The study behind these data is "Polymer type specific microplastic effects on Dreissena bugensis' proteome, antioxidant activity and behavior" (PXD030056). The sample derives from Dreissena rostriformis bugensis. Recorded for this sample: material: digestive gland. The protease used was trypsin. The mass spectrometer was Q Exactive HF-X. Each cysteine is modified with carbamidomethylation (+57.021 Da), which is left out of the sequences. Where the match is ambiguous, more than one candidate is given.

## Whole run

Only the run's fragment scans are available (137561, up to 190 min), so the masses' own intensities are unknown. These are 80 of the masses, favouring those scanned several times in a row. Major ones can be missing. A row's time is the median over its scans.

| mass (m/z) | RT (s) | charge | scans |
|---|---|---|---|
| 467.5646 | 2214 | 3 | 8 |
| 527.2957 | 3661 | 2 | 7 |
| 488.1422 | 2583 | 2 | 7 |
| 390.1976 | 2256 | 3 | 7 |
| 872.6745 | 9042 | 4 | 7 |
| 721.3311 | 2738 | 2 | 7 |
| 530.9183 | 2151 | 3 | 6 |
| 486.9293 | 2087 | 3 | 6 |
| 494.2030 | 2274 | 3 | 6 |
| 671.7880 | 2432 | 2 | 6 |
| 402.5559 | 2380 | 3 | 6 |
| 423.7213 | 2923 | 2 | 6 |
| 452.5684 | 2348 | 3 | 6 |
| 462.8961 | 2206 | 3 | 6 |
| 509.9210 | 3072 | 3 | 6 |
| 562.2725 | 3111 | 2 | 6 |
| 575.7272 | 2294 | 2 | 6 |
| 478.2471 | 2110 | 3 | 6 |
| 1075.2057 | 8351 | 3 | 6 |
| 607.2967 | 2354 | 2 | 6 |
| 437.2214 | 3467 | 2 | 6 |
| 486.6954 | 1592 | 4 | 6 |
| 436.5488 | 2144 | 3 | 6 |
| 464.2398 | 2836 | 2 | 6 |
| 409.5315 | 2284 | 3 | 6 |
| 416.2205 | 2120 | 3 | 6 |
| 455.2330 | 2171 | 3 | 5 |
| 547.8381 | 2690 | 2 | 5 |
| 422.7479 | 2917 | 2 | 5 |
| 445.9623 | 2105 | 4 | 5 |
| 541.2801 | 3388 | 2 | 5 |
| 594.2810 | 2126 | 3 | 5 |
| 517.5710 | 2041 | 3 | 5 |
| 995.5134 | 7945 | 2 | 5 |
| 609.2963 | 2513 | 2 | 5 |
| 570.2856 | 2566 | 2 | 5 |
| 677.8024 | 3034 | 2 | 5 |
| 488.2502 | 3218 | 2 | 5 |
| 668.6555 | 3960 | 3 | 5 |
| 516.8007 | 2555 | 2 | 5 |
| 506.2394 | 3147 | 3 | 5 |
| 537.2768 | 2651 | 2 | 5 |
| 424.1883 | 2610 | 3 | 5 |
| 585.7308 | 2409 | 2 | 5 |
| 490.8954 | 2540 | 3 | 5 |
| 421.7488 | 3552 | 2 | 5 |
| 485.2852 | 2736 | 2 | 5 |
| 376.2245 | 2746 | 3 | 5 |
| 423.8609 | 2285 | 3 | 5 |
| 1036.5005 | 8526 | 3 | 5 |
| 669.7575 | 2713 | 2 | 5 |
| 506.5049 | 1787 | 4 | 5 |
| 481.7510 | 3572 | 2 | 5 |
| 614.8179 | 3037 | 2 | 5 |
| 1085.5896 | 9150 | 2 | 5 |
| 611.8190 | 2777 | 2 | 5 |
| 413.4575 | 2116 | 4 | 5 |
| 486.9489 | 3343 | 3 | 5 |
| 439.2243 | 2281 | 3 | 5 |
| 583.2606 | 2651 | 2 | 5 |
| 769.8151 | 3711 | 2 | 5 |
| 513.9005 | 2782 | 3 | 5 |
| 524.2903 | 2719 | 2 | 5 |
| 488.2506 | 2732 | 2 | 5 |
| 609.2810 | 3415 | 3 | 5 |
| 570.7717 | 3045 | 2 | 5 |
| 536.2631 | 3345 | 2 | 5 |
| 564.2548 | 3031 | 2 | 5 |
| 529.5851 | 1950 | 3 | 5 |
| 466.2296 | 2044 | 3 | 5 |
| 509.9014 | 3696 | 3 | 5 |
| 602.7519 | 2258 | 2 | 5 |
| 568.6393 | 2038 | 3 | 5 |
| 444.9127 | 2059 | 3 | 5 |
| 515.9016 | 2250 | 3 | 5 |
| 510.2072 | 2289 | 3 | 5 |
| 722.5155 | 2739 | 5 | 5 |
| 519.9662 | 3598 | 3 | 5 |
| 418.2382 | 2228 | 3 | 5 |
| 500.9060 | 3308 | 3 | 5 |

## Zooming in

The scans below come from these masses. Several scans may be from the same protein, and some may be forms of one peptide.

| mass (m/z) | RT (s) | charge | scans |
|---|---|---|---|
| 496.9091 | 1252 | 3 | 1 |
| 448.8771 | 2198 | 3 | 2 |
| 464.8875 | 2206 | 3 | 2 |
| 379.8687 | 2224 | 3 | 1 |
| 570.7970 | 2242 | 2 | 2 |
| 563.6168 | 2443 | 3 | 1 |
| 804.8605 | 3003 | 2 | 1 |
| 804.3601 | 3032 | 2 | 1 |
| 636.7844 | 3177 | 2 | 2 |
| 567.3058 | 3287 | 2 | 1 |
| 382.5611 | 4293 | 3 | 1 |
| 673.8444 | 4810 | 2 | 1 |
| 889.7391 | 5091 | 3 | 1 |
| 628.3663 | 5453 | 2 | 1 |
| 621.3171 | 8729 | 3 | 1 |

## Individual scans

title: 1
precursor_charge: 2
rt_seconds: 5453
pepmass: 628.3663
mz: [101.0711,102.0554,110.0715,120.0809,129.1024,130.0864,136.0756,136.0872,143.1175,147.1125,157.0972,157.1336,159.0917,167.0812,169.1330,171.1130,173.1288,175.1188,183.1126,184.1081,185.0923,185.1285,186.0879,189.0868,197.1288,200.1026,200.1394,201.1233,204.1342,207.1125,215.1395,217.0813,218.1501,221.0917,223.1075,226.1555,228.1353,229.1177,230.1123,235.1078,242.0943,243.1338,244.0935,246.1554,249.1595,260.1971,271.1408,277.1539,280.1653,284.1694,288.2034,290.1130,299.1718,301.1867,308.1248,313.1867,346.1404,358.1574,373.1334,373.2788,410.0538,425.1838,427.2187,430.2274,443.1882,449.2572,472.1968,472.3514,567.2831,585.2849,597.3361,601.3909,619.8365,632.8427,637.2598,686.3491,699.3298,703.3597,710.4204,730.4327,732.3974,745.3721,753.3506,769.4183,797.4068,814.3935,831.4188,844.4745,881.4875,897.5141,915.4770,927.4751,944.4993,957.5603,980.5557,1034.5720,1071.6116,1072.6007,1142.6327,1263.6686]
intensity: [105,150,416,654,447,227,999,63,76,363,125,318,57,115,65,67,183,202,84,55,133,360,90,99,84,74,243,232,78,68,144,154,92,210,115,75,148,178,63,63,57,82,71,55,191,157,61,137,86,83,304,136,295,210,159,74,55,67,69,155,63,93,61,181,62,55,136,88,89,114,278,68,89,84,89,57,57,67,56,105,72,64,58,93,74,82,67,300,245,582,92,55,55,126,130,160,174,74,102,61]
Peptide: IANLNEEVLLK (confidence 99%)
Protein: Centrosomal protein of 135 kDa (DPMN_109726, A0A9D4QM92, Dreissena polymorpha)
Peaks accounted for:
  102.0554 imm E
  129.1024 y1-H2O
  130.0864 y1-NH3
  147.1125 y1
  157.1336 a2
  185.1285 b2
  260.1971 y2
  299.1718 b3
  373.2788 y3
  472.3514 y4
  601.3909 y5
  730.4327 y6
  844.4745 y7
  957.5603 y8
  1071.6116 y9
  1142.6327 y10

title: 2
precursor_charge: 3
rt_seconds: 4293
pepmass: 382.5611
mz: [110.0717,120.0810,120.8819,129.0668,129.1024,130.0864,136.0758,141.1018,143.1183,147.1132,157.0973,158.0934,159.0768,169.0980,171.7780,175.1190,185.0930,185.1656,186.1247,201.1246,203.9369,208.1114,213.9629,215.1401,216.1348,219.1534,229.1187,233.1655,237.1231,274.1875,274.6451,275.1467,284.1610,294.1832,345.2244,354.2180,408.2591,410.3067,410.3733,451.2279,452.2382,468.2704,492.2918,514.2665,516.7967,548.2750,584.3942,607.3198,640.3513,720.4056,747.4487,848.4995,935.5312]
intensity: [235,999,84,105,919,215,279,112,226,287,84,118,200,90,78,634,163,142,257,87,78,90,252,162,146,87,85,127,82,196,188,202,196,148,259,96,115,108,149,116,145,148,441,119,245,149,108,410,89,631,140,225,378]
Peptide: IPSKLDAFVR (confidence 99%)
Protein: Centrosomal protein of 135 kDa (DPMN_109726, A0A9D4QM92, Dreissena polymorpha)
Peaks accounted for:
  120.0810 imm F
  158.0934 y1-NH3
  175.1190 y1
  274.1875 y2
  408.2591 b4-H2O
  468.2704 y8²⁺
  492.2918 y4
  516.7967 y9²⁺
  607.3198 y5
  720.4056 y6
  848.4995 y7
  935.5312 y8

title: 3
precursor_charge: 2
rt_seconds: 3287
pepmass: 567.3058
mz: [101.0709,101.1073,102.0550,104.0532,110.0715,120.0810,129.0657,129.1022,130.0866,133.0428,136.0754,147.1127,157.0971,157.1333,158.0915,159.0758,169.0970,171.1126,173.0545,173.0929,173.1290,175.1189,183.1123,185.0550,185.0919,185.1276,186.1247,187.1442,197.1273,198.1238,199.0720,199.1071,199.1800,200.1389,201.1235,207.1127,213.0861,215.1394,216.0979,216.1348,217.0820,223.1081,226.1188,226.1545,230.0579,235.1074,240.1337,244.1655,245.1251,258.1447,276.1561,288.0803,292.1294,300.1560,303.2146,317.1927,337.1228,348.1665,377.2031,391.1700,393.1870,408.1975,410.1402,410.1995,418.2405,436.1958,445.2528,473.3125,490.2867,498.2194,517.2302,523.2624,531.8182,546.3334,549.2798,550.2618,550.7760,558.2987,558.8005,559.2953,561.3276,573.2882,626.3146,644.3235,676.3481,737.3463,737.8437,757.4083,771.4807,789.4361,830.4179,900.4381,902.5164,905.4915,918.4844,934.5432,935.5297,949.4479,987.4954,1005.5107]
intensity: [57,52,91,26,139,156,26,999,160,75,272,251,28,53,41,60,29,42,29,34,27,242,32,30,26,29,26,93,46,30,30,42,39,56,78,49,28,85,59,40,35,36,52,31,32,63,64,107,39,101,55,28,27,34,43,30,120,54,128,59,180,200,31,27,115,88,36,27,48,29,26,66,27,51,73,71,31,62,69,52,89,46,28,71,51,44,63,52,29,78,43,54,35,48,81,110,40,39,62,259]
Peptide: [+43.0058]-IATEVSLTEK (confidence 70%) or KEADSILETK (confidence 10%) or anything else (confidence 20%)
More than one sequence is compatible with the scan.
Protein: Centrosomal protein of 135 kDa (DPMN_109726, A0A9D4QM92, Dreissena polymorpha), if the peptide is right
Fragments explained for the leading candidate:
  101.1073 imm K
  102.0550 imm E
  129.1022 a1
  130.0866 y1-NH3
  147.1127 y1
  157.0971 b1
  200.1389 a2
  258.1447 y2-H2O
  276.1561 y2
  377.2031 y3
  490.2867 y4
  558.2987 parent-H2O²⁺
  558.8005 parent-H2O²⁺ 13C
  626.3146 b6-H2O
  644.3235 b6
  757.4083 b7
  987.4954 b9

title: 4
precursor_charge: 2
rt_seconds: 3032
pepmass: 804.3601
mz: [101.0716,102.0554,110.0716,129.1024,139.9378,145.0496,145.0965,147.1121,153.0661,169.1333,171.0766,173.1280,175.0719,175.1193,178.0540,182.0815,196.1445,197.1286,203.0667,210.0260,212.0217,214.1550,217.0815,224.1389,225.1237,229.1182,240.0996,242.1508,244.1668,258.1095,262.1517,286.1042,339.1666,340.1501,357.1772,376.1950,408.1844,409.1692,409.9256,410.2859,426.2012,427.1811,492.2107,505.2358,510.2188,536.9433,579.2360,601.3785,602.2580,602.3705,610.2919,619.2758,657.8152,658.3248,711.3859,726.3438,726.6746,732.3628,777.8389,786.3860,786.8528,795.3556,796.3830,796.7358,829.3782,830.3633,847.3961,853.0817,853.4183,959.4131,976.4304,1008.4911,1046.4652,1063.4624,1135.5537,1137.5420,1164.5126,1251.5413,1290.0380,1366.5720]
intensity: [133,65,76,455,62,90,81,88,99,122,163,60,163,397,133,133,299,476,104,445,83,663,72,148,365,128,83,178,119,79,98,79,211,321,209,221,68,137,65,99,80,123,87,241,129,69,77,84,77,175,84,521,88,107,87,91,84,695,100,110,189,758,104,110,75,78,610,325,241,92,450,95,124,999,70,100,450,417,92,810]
Peptide: QLDSTSEDLNENSR (confidence 99%)
Protein: Centrosomal protein of 135 kDa (DPMN_109726, A0A9D4QM92, Dreissena polymorpha)
Peaks accounted for:
  101.0716 a1
  102.0554 imm E
  175.0719 internal DS-CO
  175.1193 y1
  203.0667 internal DS
  214.1550 a2
  217.0815 internal SE
  224.1389 b2-H2O
  225.1237 b2-NH3
  229.1182 internal LD
  242.1508 b2
  262.1517 y2
  339.1666 b3-H2O
  340.1501 b3-NH3
  357.1772 b3
  376.1950 y3
  426.2012 b4-H2O
  427.1811 b4-NH3
  505.2358 y4
  602.2580 y5-NH3
  619.2758 y5
  732.3628 y6
  795.3556 parent-H2O²⁺
  829.3782 y7-H2O
  830.3633 y7-NH3
  847.3961 y7
  959.4131 y8-NH3
  976.4304 y8
  1063.4624 y9
  1164.5126 y10
  1251.5413 y11
  1366.5720 y12

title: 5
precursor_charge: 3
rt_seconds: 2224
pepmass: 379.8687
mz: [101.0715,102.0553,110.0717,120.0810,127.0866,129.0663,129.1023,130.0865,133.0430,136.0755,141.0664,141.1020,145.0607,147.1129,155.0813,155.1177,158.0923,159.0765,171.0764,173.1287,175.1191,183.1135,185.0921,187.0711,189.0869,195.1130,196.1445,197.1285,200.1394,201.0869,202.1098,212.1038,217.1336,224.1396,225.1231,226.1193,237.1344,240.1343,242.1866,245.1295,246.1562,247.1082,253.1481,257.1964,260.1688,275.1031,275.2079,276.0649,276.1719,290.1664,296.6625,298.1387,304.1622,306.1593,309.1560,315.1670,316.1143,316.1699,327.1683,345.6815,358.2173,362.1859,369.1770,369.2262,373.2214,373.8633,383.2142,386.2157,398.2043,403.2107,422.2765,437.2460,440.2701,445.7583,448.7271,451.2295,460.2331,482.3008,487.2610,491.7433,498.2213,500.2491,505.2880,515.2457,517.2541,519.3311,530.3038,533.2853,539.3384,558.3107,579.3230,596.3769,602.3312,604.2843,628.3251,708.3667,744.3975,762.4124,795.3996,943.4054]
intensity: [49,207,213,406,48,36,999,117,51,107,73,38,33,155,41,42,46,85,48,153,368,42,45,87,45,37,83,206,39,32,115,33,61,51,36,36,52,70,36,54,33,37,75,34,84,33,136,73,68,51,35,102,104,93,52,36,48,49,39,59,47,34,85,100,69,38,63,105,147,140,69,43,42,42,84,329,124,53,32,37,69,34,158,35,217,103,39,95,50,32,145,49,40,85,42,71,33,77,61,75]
Peptide: QLTSEKFER (confidence 99%)
Protein: Centrosomal protein of 135 kDa (DPMN_109726, A0A9D4QM92, Dreissena polymorpha)
Peaks accounted for:
  101.0715 a1
  102.0553 imm E
  120.0810 imm F
  158.0923 y1-NH3
  175.1191 y1
  224.1396 b2-H2O
  225.1231 b2-NH3
  226.1193 y3²⁺
  290.1664 y4²⁺
  304.1622 y2
  345.6815 y5-H2O²⁺
  373.8633 parent-H2O³⁺
  398.2043 y6²⁺
  448.7271 y7²⁺
  451.2295 y3
  579.3230 y4
  708.3667 y5
  795.3996 y6

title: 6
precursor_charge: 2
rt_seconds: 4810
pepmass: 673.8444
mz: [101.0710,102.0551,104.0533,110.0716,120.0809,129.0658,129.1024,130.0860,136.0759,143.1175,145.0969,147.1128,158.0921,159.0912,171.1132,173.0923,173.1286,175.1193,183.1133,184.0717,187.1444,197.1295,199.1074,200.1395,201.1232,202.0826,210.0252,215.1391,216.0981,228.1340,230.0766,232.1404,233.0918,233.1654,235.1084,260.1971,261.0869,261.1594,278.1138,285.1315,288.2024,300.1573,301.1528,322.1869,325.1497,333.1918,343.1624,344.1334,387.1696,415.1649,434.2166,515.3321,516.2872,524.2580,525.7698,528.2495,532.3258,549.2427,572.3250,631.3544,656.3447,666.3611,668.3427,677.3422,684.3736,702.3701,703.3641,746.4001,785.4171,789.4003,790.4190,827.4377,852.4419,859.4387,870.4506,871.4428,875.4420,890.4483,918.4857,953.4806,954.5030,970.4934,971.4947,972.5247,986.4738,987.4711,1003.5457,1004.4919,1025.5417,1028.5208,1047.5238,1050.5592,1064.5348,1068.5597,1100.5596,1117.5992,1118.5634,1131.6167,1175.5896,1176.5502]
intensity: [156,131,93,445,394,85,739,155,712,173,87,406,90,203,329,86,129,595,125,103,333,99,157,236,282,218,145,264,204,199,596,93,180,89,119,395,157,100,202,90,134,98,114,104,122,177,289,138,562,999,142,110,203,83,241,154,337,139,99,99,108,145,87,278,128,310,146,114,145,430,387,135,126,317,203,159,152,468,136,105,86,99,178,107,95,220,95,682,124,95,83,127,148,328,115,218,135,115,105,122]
Peptide: GLEEQIKDMAGR (confidence 90%)
Protein: Centrosomal protein of 135 kDa (DPMN_109726, A0A9D4QM92, Dreissena polymorpha)
Peaks accounted for:
  101.0710 imm Q
  102.0551 imm E
  104.0533 imm M
  143.1175 a2
  158.0921 y1-NH3
  171.1132 b2
  175.1193 y1
  232.1404 y2
  300.1573 b3
  434.2166 y4
  524.2580 y9²⁺
  549.2427 y5
  677.3422 y6
  790.4190 y7
  918.4857 y8
  1047.5238 y9
  1176.5502 y10

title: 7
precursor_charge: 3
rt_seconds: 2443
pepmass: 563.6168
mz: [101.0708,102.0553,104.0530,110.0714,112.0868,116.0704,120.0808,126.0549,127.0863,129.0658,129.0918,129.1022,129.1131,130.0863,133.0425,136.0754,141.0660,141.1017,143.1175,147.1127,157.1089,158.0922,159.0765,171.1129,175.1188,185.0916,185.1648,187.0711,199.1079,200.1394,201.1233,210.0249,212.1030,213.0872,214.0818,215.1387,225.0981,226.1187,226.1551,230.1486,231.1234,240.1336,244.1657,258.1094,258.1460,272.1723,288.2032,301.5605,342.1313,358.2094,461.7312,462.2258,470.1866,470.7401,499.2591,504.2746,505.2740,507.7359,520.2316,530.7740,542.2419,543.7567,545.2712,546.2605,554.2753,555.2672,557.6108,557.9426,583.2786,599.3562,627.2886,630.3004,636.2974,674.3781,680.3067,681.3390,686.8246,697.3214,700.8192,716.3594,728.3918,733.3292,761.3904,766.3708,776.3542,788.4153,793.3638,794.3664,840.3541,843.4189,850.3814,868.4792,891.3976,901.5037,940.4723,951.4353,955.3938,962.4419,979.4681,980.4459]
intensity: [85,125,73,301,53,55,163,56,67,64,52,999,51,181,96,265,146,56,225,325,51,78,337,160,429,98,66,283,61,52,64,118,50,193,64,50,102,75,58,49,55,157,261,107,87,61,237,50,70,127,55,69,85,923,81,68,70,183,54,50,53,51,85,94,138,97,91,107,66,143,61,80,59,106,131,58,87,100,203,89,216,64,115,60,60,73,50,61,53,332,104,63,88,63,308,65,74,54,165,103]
Peptide: RVENERDDAVSELR via the M+1 peak (confidence 99%)
Protein: Centrosomal protein of 135 kDa (DPMN_109726, A0A9D4QM92, Dreissena polymorpha)
Peaks accounted for:
  102.0553 imm E
  112.0868 imm R-NH3
  120.0808 b2-NH3²⁺
  129.1131 a1
  157.1089 y1-H2O
  158.0922 y1-NH3
  175.1188 y1
  288.2032 y2
  499.2591 b4
  504.2746 y4
  505.2740 y4 13C
  507.7359 b8²⁺
  530.7740 y9²⁺
  557.6108 parent-NH3³⁺
  557.9426 parent-NH3³⁺ 13C
  627.2886 b11-H2O²⁺
  636.2974 b11²⁺
  674.3781 y6
  700.8192 b12²⁺
  766.3708 y13²⁺

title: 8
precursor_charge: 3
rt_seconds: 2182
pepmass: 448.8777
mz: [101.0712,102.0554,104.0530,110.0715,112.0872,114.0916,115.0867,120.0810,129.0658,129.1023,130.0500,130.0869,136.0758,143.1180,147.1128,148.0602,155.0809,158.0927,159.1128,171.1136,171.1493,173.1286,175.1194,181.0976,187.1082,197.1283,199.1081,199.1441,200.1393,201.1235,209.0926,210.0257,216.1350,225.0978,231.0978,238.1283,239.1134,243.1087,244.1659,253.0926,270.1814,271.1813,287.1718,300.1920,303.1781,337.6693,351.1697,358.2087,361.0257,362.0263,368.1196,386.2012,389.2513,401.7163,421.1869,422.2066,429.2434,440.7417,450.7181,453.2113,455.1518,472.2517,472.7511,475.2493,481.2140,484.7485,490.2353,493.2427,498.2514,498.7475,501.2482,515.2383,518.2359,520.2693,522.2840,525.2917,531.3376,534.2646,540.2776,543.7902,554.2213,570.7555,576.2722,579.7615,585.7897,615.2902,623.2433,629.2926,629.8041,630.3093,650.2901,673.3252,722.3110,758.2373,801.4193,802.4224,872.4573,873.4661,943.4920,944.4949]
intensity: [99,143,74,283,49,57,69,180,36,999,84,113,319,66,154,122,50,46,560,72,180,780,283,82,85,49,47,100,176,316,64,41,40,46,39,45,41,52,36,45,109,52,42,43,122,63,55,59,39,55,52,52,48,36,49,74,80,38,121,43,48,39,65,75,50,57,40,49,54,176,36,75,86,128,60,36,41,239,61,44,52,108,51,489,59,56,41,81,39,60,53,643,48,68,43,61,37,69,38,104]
Peptide: SVEEERNYYR (confidence 99%)
Protein: Centrosomal protein of 135 kDa (DPMN_109726, A0A9D4QM92, Dreissena polymorpha)
Peaks accounted for:
  102.0554 imm E
  112.0872 imm R-NH3
  136.0758 imm Y
  158.0927 y1-NH3
  159.1128 a2
  175.1194 y1
  187.1082 b2
  386.2012 y5²⁺
  450.7181 y6²⁺
  501.2482 y3
  515.2383 y7²⁺
  570.7555 y8-H2O²⁺
  579.7615 y8²⁺
  615.2902 y4
  629.2926 y9²⁺

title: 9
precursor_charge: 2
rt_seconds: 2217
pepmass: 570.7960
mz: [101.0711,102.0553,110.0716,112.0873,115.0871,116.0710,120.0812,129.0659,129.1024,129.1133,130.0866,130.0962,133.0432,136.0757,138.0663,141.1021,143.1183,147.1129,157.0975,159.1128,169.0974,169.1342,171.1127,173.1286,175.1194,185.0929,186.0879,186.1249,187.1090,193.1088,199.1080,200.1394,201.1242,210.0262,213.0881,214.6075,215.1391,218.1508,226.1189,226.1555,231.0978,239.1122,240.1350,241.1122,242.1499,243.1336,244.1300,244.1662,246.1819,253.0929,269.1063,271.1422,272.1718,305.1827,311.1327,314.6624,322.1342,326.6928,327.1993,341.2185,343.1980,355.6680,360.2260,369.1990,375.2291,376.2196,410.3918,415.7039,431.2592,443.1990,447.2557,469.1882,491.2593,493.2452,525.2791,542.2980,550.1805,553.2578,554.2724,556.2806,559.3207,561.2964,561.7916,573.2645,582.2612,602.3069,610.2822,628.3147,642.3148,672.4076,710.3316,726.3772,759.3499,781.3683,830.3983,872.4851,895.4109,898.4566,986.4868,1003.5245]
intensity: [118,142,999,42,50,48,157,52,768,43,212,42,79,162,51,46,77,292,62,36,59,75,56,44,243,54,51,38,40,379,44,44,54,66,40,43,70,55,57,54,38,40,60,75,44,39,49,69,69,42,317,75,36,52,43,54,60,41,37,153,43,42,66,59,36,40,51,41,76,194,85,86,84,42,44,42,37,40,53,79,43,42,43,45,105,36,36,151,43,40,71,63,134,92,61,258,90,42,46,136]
Peptide: HMAEIQANVK (confidence 99%)
Protein: Centrosomal protein of 135 kDa (DPMN_109726, A0A9D4QM92, Dreissena polymorpha)
Peaks accounted for:
  101.0711 imm Q
  102.0553 imm E
  110.0716 imm H
  129.1024 y1-H2O
  130.0866 y1-NH3
  147.1129 y1
  241.1122 a2
  246.1819 y2
  269.1063 b2
  322.1342 b3-H2O
  343.1980 y3-NH3
  355.6680 b6²⁺
  360.2260 y3
  431.2592 y4
  469.1882 b4
  542.2980 y5-NH3
  559.3207 y5
  561.7916 parent-H2O²⁺
  672.4076 y6
  710.3316 b6
  781.3683 b7
  872.4851 y8
  895.4109 b8
  986.4868 y9-NH3
  1003.5245 y9

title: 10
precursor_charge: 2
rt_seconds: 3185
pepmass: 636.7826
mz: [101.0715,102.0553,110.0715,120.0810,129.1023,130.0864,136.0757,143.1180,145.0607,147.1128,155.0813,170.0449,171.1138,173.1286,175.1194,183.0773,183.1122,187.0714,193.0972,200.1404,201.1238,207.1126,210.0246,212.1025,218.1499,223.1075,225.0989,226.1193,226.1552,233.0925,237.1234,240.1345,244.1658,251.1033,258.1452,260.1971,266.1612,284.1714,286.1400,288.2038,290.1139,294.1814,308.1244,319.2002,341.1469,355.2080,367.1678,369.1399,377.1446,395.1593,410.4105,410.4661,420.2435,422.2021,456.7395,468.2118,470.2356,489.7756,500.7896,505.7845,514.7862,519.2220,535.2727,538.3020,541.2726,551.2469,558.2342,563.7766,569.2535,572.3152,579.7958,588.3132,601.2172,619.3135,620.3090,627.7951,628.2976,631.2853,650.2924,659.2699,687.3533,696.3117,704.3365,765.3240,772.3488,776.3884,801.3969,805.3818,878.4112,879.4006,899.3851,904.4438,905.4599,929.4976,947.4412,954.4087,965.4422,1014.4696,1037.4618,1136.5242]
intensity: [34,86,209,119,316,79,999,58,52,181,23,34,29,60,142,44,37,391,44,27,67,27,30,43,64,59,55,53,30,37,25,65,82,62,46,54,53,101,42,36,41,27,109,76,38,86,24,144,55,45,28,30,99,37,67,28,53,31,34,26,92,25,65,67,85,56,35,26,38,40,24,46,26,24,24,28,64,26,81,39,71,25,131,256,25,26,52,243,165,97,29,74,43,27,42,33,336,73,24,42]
Peptide: SGYSLDDDTTAK (confidence 99%)
Protein: Centrosomal protein of 135 kDa (DPMN_109726, A0A9D4QM92, Dreissena polymorpha)
Peaks accounted for:
  129.1023 y1-H2O
  130.0864 y1-NH3
  136.0757 imm Y
  145.0607 b2
  147.1128 y1
  200.1404 y2-H2O
  201.1238 y2-NH3
  218.1499 y2
  290.1139 b3-H2O
  308.1244 b3
  319.2002 y3
  377.1446 b4-H2O
  395.1593 b4
  420.2435 y4
  535.2727 y5
  765.3240 y7
  878.4112 y8
  965.4422 y9

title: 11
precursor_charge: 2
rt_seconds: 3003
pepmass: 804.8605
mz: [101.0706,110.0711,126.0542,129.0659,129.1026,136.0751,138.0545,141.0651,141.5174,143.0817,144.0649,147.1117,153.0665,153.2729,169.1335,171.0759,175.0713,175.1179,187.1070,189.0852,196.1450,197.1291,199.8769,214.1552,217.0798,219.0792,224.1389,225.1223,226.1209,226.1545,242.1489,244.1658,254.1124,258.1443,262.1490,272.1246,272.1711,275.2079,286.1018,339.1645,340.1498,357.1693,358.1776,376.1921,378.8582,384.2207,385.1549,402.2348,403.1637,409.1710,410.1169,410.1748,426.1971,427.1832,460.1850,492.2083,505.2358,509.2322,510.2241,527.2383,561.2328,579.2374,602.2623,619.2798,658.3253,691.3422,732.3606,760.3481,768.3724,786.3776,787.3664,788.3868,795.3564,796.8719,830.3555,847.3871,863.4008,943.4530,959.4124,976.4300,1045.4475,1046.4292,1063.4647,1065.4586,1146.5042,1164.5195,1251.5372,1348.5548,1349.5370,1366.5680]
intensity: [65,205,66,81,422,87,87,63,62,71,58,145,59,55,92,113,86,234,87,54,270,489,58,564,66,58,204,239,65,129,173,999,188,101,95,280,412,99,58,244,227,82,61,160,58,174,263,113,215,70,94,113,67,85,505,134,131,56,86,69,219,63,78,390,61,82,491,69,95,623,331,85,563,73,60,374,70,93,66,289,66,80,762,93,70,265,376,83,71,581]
Peptide: QLDSTSEDLNENSR via the M+1 peak (confidence 99%)
Protein: Centrosomal protein of 135 kDa (DPMN_109726, A0A9D4QM92, Dreissena polymorpha)
Peaks accounted for:
  101.0706 a1
  171.0759 internal ST-H2O
  175.1179 y1
  189.0852 internal ST
  214.1552 a2
  217.0798 internal SE
  224.1389 b2-H2O
  225.1223 b2-NH3
  242.1489 b2
  262.1490 y2
  339.1645 b3-H2O
  340.1498 b3-NH3
  358.1776 y3-H2O
  376.1921 y3
  426.1971 b4-H2O
  427.1832 b4-NH3
  505.2358 y4
  527.2383 b5-H2O
  619.2798 y5
  732.3606 y6
  795.3564 parent-H2O²⁺
  830.3555 y7-NH3
  847.3871 y7
  959.4124 y8-NH3
  976.4300 y8
  1045.4475 y9-H2O
  1046.4292 y9-NH3
  1063.4647 y9
  1146.5042 y10-H2O
  1164.5195 y10
  1251.5372 y11
  1348.5548 y12-H2O
  1349.5370 y12-NH3
  1366.5680 y12

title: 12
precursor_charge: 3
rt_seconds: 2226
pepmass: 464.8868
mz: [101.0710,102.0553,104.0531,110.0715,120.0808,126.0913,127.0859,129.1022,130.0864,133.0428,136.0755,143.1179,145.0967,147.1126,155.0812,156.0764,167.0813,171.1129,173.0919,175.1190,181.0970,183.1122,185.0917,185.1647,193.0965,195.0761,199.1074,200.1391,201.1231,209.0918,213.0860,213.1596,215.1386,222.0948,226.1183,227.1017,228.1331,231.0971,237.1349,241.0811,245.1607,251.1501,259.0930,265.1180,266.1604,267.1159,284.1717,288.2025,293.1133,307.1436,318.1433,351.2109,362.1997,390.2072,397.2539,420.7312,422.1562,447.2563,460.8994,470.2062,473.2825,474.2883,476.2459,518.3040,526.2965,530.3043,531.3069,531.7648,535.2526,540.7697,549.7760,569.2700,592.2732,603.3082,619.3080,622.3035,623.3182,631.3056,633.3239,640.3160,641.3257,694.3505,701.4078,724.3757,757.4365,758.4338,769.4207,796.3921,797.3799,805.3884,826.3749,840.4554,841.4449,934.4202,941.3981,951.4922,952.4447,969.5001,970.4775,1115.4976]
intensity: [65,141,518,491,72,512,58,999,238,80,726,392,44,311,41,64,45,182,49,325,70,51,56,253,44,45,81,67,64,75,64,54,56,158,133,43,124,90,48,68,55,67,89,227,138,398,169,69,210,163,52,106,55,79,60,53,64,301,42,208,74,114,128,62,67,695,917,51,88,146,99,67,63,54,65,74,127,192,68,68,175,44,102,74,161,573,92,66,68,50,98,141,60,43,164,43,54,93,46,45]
Peptide: MYEEAKDELHK (confidence 99%)
Protein: Centrosomal protein of 135 kDa (DPMN_109726, A0A9D4QM92, Dreissena polymorpha)
Peaks accounted for:
  102.0553 imm E
  104.0531 imm M
  110.0715 imm H
  129.1022 y1-H2O
  130.0864 y1-NH3
  136.0755 imm Y
  147.1126 y1
  266.1604 y2-H2O
  267.1159 a2
  284.1717 y2
  397.2539 y3
  420.7312 y7²⁺
  422.1562 internal YEE
  476.2459 y8-H2O²⁺
  526.2965 y4
  540.7697 y9-H2O²⁺
  549.7760 y9²⁺
  622.3035 y10-H2O²⁺
  623.3182 y5-H2O
  631.3056 y10²⁺
  641.3257 y5
  769.4207 y6
  840.4554 y7
  951.4922 y8-H2O
  969.5001 y8

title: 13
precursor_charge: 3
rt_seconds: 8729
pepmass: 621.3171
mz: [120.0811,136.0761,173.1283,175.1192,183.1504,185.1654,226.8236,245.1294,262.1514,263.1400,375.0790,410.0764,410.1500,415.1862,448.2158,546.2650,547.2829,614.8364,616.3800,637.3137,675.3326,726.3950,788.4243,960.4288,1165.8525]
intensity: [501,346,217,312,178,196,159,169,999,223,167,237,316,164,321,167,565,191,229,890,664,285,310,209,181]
Peptide: LADDPYVADLLQVADSR via the M+1 peak (confidence 99%)
Protein: Centrosomal protein of 135 kDa (DPMN_109726, A0A9D4QM92, Dreissena polymorpha)
Peaks accounted for:
  136.0761 imm Y
  175.1192 y1
  262.1514 y2
  263.1400 internal YV
  415.1862 b4
  448.2158 y4
  547.2829 y5
  788.4243 y7
  960.4288 b9

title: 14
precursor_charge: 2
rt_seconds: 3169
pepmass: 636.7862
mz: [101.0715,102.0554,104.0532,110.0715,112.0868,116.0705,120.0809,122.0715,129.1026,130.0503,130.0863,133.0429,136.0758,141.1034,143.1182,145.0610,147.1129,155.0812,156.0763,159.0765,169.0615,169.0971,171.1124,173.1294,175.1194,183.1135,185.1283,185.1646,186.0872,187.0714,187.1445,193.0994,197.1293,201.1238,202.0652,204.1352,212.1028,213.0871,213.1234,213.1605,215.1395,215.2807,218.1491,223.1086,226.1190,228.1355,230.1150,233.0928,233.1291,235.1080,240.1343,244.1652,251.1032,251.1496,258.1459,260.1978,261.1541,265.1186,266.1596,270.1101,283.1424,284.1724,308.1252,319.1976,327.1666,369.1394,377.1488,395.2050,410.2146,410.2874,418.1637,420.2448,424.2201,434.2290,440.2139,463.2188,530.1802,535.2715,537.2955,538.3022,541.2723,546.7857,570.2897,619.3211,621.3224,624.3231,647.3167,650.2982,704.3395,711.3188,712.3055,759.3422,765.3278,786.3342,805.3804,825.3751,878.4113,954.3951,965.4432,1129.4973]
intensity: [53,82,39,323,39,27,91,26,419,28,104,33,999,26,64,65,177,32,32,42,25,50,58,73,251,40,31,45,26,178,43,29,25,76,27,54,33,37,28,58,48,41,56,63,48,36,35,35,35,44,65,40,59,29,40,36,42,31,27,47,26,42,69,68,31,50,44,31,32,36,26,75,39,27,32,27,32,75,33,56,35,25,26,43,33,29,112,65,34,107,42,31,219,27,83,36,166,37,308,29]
Same precursor as scan 10 and at about the same time. The peaks in common include that scan's y1, y2, y3, y4, y5, y7, y8 and y9.
Peptide: SGYSLDDDTTAK (confidence 99%)
Protein: Centrosomal protein of 135 kDa (DPMN_109726, A0A9D4QM92, Dreissena polymorpha)
Peaks accounted for:
  129.1026 y1-H2O
  130.0863 y1-NH3
  136.0758 imm Y
  145.0610 b2
  147.1129 y1
  201.1238 y2-NH3
  218.1491 y2
  308.1252 b3
  319.1976 y3
  377.1488 b4-H2O
  420.2448 y4
  535.2715 y5
  650.2982 y6
  765.3278 y7
  878.4113 y8
  965.4432 y9

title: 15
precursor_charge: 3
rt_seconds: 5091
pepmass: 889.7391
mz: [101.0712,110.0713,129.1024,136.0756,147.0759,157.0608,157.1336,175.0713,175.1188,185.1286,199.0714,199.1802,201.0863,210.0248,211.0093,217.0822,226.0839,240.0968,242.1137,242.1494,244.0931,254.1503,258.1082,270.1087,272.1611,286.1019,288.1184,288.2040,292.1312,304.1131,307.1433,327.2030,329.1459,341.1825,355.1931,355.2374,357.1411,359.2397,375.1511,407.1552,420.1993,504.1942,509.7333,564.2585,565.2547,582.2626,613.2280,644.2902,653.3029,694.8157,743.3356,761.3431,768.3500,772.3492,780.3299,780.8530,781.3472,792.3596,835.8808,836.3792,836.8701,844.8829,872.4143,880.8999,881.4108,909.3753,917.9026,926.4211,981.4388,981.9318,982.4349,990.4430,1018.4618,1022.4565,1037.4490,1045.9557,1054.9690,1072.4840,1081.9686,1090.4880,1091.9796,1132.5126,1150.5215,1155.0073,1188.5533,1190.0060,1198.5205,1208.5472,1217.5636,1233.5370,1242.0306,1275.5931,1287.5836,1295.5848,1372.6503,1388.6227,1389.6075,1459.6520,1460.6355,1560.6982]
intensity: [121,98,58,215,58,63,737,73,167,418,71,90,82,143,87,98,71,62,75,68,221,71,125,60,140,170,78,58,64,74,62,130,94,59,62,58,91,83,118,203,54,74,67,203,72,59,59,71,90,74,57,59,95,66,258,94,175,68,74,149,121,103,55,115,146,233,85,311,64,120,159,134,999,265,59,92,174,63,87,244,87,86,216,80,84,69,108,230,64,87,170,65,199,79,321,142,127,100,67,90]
Peptide: ALSSEAEQYQTATHQLESEGSNMR (confidence 99%)
Protein: Centrosomal protein of 135 kDa (DPMN_109726, A0A9D4QM92, Dreissena polymorpha)
Peaks accounted for:
  101.0712 imm Q
  110.0713 imm H
  136.0756 imm Y
  147.0759 internal SS-CO
  157.0608 internal SS-H2O
  157.1336 a2
  175.0713 internal SS
  175.1188 y1
  185.1286 b2
  199.0714 internal SE-H2O
  201.0863 internal EA
  217.0822 internal SE
  240.0968 internal EQ-H2O
  242.1494 internal QL
  254.1503 b3-H2O
  258.1082 internal EQ
  270.1087 internal SEA-H2O
  272.1611 b3
  286.1019 internal SSE-H2O
  288.1184 internal SEA
  292.1312 internal QY
  304.1131 internal SSE
  329.1459 internal AEQ
  341.1825 b4-H2O
  375.1511 internal SSEA
  420.1993 y3
  564.2585 y5
  644.2902 y11²⁺
  694.8157 y12²⁺
  772.3492 y14-NH3²⁺
  780.3299 y7
  780.8530 y14²⁺
  835.8808 y15-H2O²⁺
  836.3792 y15-NH3²⁺
  844.8829 y15²⁺
  909.3753 y8
  917.9026 y16-NH3²⁺
  926.4211 y16²⁺
  981.4388 y17-H2O²⁺
  981.9318 y17-NH3²⁺
  982.4349 y17-NH3²⁺ 13C
  990.4430 y17²⁺
  1022.4565 y9
  1045.9557 y18-H2O²⁺
  1054.9690 y18²⁺
  1072.4840 b20-NH3²⁺
  1081.9686 y19-NH3²⁺
  1090.4880 y19²⁺
  1132.5126 y10-H2O
  1150.5215 y10
  1155.0073 y20²⁺
  1190.0060 y21-NH3²⁺
  1198.5205 y21²⁺
  1208.5472 b11
  1233.5370 y22-NH3²⁺
  1242.0306 y22²⁺
  1287.5836 y11
  1388.6227 y12
  1459.6520 y13
  1560.6982 y14

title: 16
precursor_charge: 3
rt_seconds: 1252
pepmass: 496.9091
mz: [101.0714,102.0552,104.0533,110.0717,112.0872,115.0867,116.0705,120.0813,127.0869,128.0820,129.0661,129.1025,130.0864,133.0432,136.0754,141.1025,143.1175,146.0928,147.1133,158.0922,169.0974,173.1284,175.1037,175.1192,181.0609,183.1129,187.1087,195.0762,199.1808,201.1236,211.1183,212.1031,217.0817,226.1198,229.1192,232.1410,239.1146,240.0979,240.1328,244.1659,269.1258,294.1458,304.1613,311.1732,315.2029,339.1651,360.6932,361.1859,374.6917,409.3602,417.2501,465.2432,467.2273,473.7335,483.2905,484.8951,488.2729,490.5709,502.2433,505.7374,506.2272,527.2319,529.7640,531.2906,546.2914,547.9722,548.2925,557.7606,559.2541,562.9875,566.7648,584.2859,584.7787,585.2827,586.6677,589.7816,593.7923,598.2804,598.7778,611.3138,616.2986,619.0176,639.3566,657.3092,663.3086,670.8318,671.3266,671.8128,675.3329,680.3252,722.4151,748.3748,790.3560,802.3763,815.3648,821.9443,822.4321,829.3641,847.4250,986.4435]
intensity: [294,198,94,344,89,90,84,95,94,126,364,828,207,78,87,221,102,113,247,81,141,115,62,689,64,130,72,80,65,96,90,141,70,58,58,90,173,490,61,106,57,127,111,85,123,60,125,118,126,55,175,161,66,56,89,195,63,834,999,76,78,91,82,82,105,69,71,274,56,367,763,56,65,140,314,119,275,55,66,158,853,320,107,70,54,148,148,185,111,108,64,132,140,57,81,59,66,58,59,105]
Peptide: QQVEGRDEEIER via the M+1 peak (confidence 99%)
Protein: Centrosomal protein of 135 kDa (DPMN_109726, A0A9D4QM92, Dreissena polymorpha)
Peaks accounted for:
  101.0714 a1
  102.0552 imm E
  112.0872 imm R-NH3
  158.0922 y1-NH3
  175.1192 y1
  201.1236 internal VE-CO
  229.1192 internal VE
  239.1146 b2-H2O
  240.0979 b2-NH3
  304.1613 y2
  339.1651 b3-NH3
  417.2501 y3
  467.2273 b4-H2O
  473.7335 y7²⁺
  490.5709 parent-H2O³⁺
  502.2433 y8²⁺
  527.2319 b9-H2O²⁺
  546.2914 y4
  557.7606 y9-H2O²⁺
  566.7648 y9²⁺
  616.2986 y10²⁺
  657.3092 b11²⁺
  671.3266 y11-H2O²⁺
  671.8128 y11-NH3²⁺
  675.3329 y5
  680.3252 y11²⁺
  790.3560 y6
  986.4435 y8-NH3

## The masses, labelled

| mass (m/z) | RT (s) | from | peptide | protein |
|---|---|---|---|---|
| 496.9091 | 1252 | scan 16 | QQVEGRDEEIER via the M+1 peak | Centrosomal protein of 135 kDa (A0A9D4QM92) |
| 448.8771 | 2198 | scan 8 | SVEEERNYYR | Centrosomal protein of 135 kDa (A0A9D4QM92) |
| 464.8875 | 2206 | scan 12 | MYEEAKDELHK | Centrosomal protein of 135 kDa (A0A9D4QM92) |
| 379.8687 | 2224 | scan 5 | QLTSEKFER | Centrosomal protein of 135 kDa (A0A9D4QM92) |
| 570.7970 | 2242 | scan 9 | HMAEIQANVK | Centrosomal protein of 135 kDa (A0A9D4QM92) |
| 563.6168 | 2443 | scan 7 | RVENERDDAVSELR via the M+1 peak | Centrosomal protein of 135 kDa (A0A9D4QM92) |
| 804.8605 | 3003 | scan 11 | QLDSTSEDLNENSR via the M+1 peak | Centrosomal protein of 135 kDa (A0A9D4QM92) |
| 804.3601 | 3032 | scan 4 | QLDSTSEDLNENSR | Centrosomal protein of 135 kDa (A0A9D4QM92) |
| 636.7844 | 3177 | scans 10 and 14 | SGYSLDDDTTAK | Centrosomal protein of 135 kDa (A0A9D4QM92) |
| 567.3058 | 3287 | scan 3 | [+43.0058]-IATEVSLTEK (uncertain) | Centrosomal protein of 135 kDa (A0A9D4QM92), if the peptide is right |
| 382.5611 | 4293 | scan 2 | IPSKLDAFVR | Centrosomal protein of 135 kDa (A0A9D4QM92) |
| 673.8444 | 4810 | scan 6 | GLEEQIKDMAGR | Centrosomal protein of 135 kDa (A0A9D4QM92) |
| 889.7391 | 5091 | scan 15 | ALSSEAEQYQTATHQLESEGSNMR | Centrosomal protein of 135 kDa (A0A9D4QM92) |
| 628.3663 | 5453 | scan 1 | IANLNEEVLLK | Centrosomal protein of 135 kDa (A0A9D4QM92) |
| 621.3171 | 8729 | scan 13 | LADDPYVADLLQVADSR via the M+1 peak | Centrosomal protein of 135 kDa (A0A9D4QM92) |

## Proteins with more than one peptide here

- Scans 1, 2, 4, 5, 6, 7, 8, 9, 10, 11, 12, 13, 14, 15 and 16: 13 peptides of Centrosomal protein of 135 kDa (DPMN_109726, A0A9D4QM92, Dreissena polymorpha). These scans cover residues 194-210, 237-248, 451-470, 600-609, 621-631, 655-668, 729-740, 839-849, 887-900, 974-997, 1188-1196 and 1260-1271 of its 1278 residues. Scan 3 may belong here too.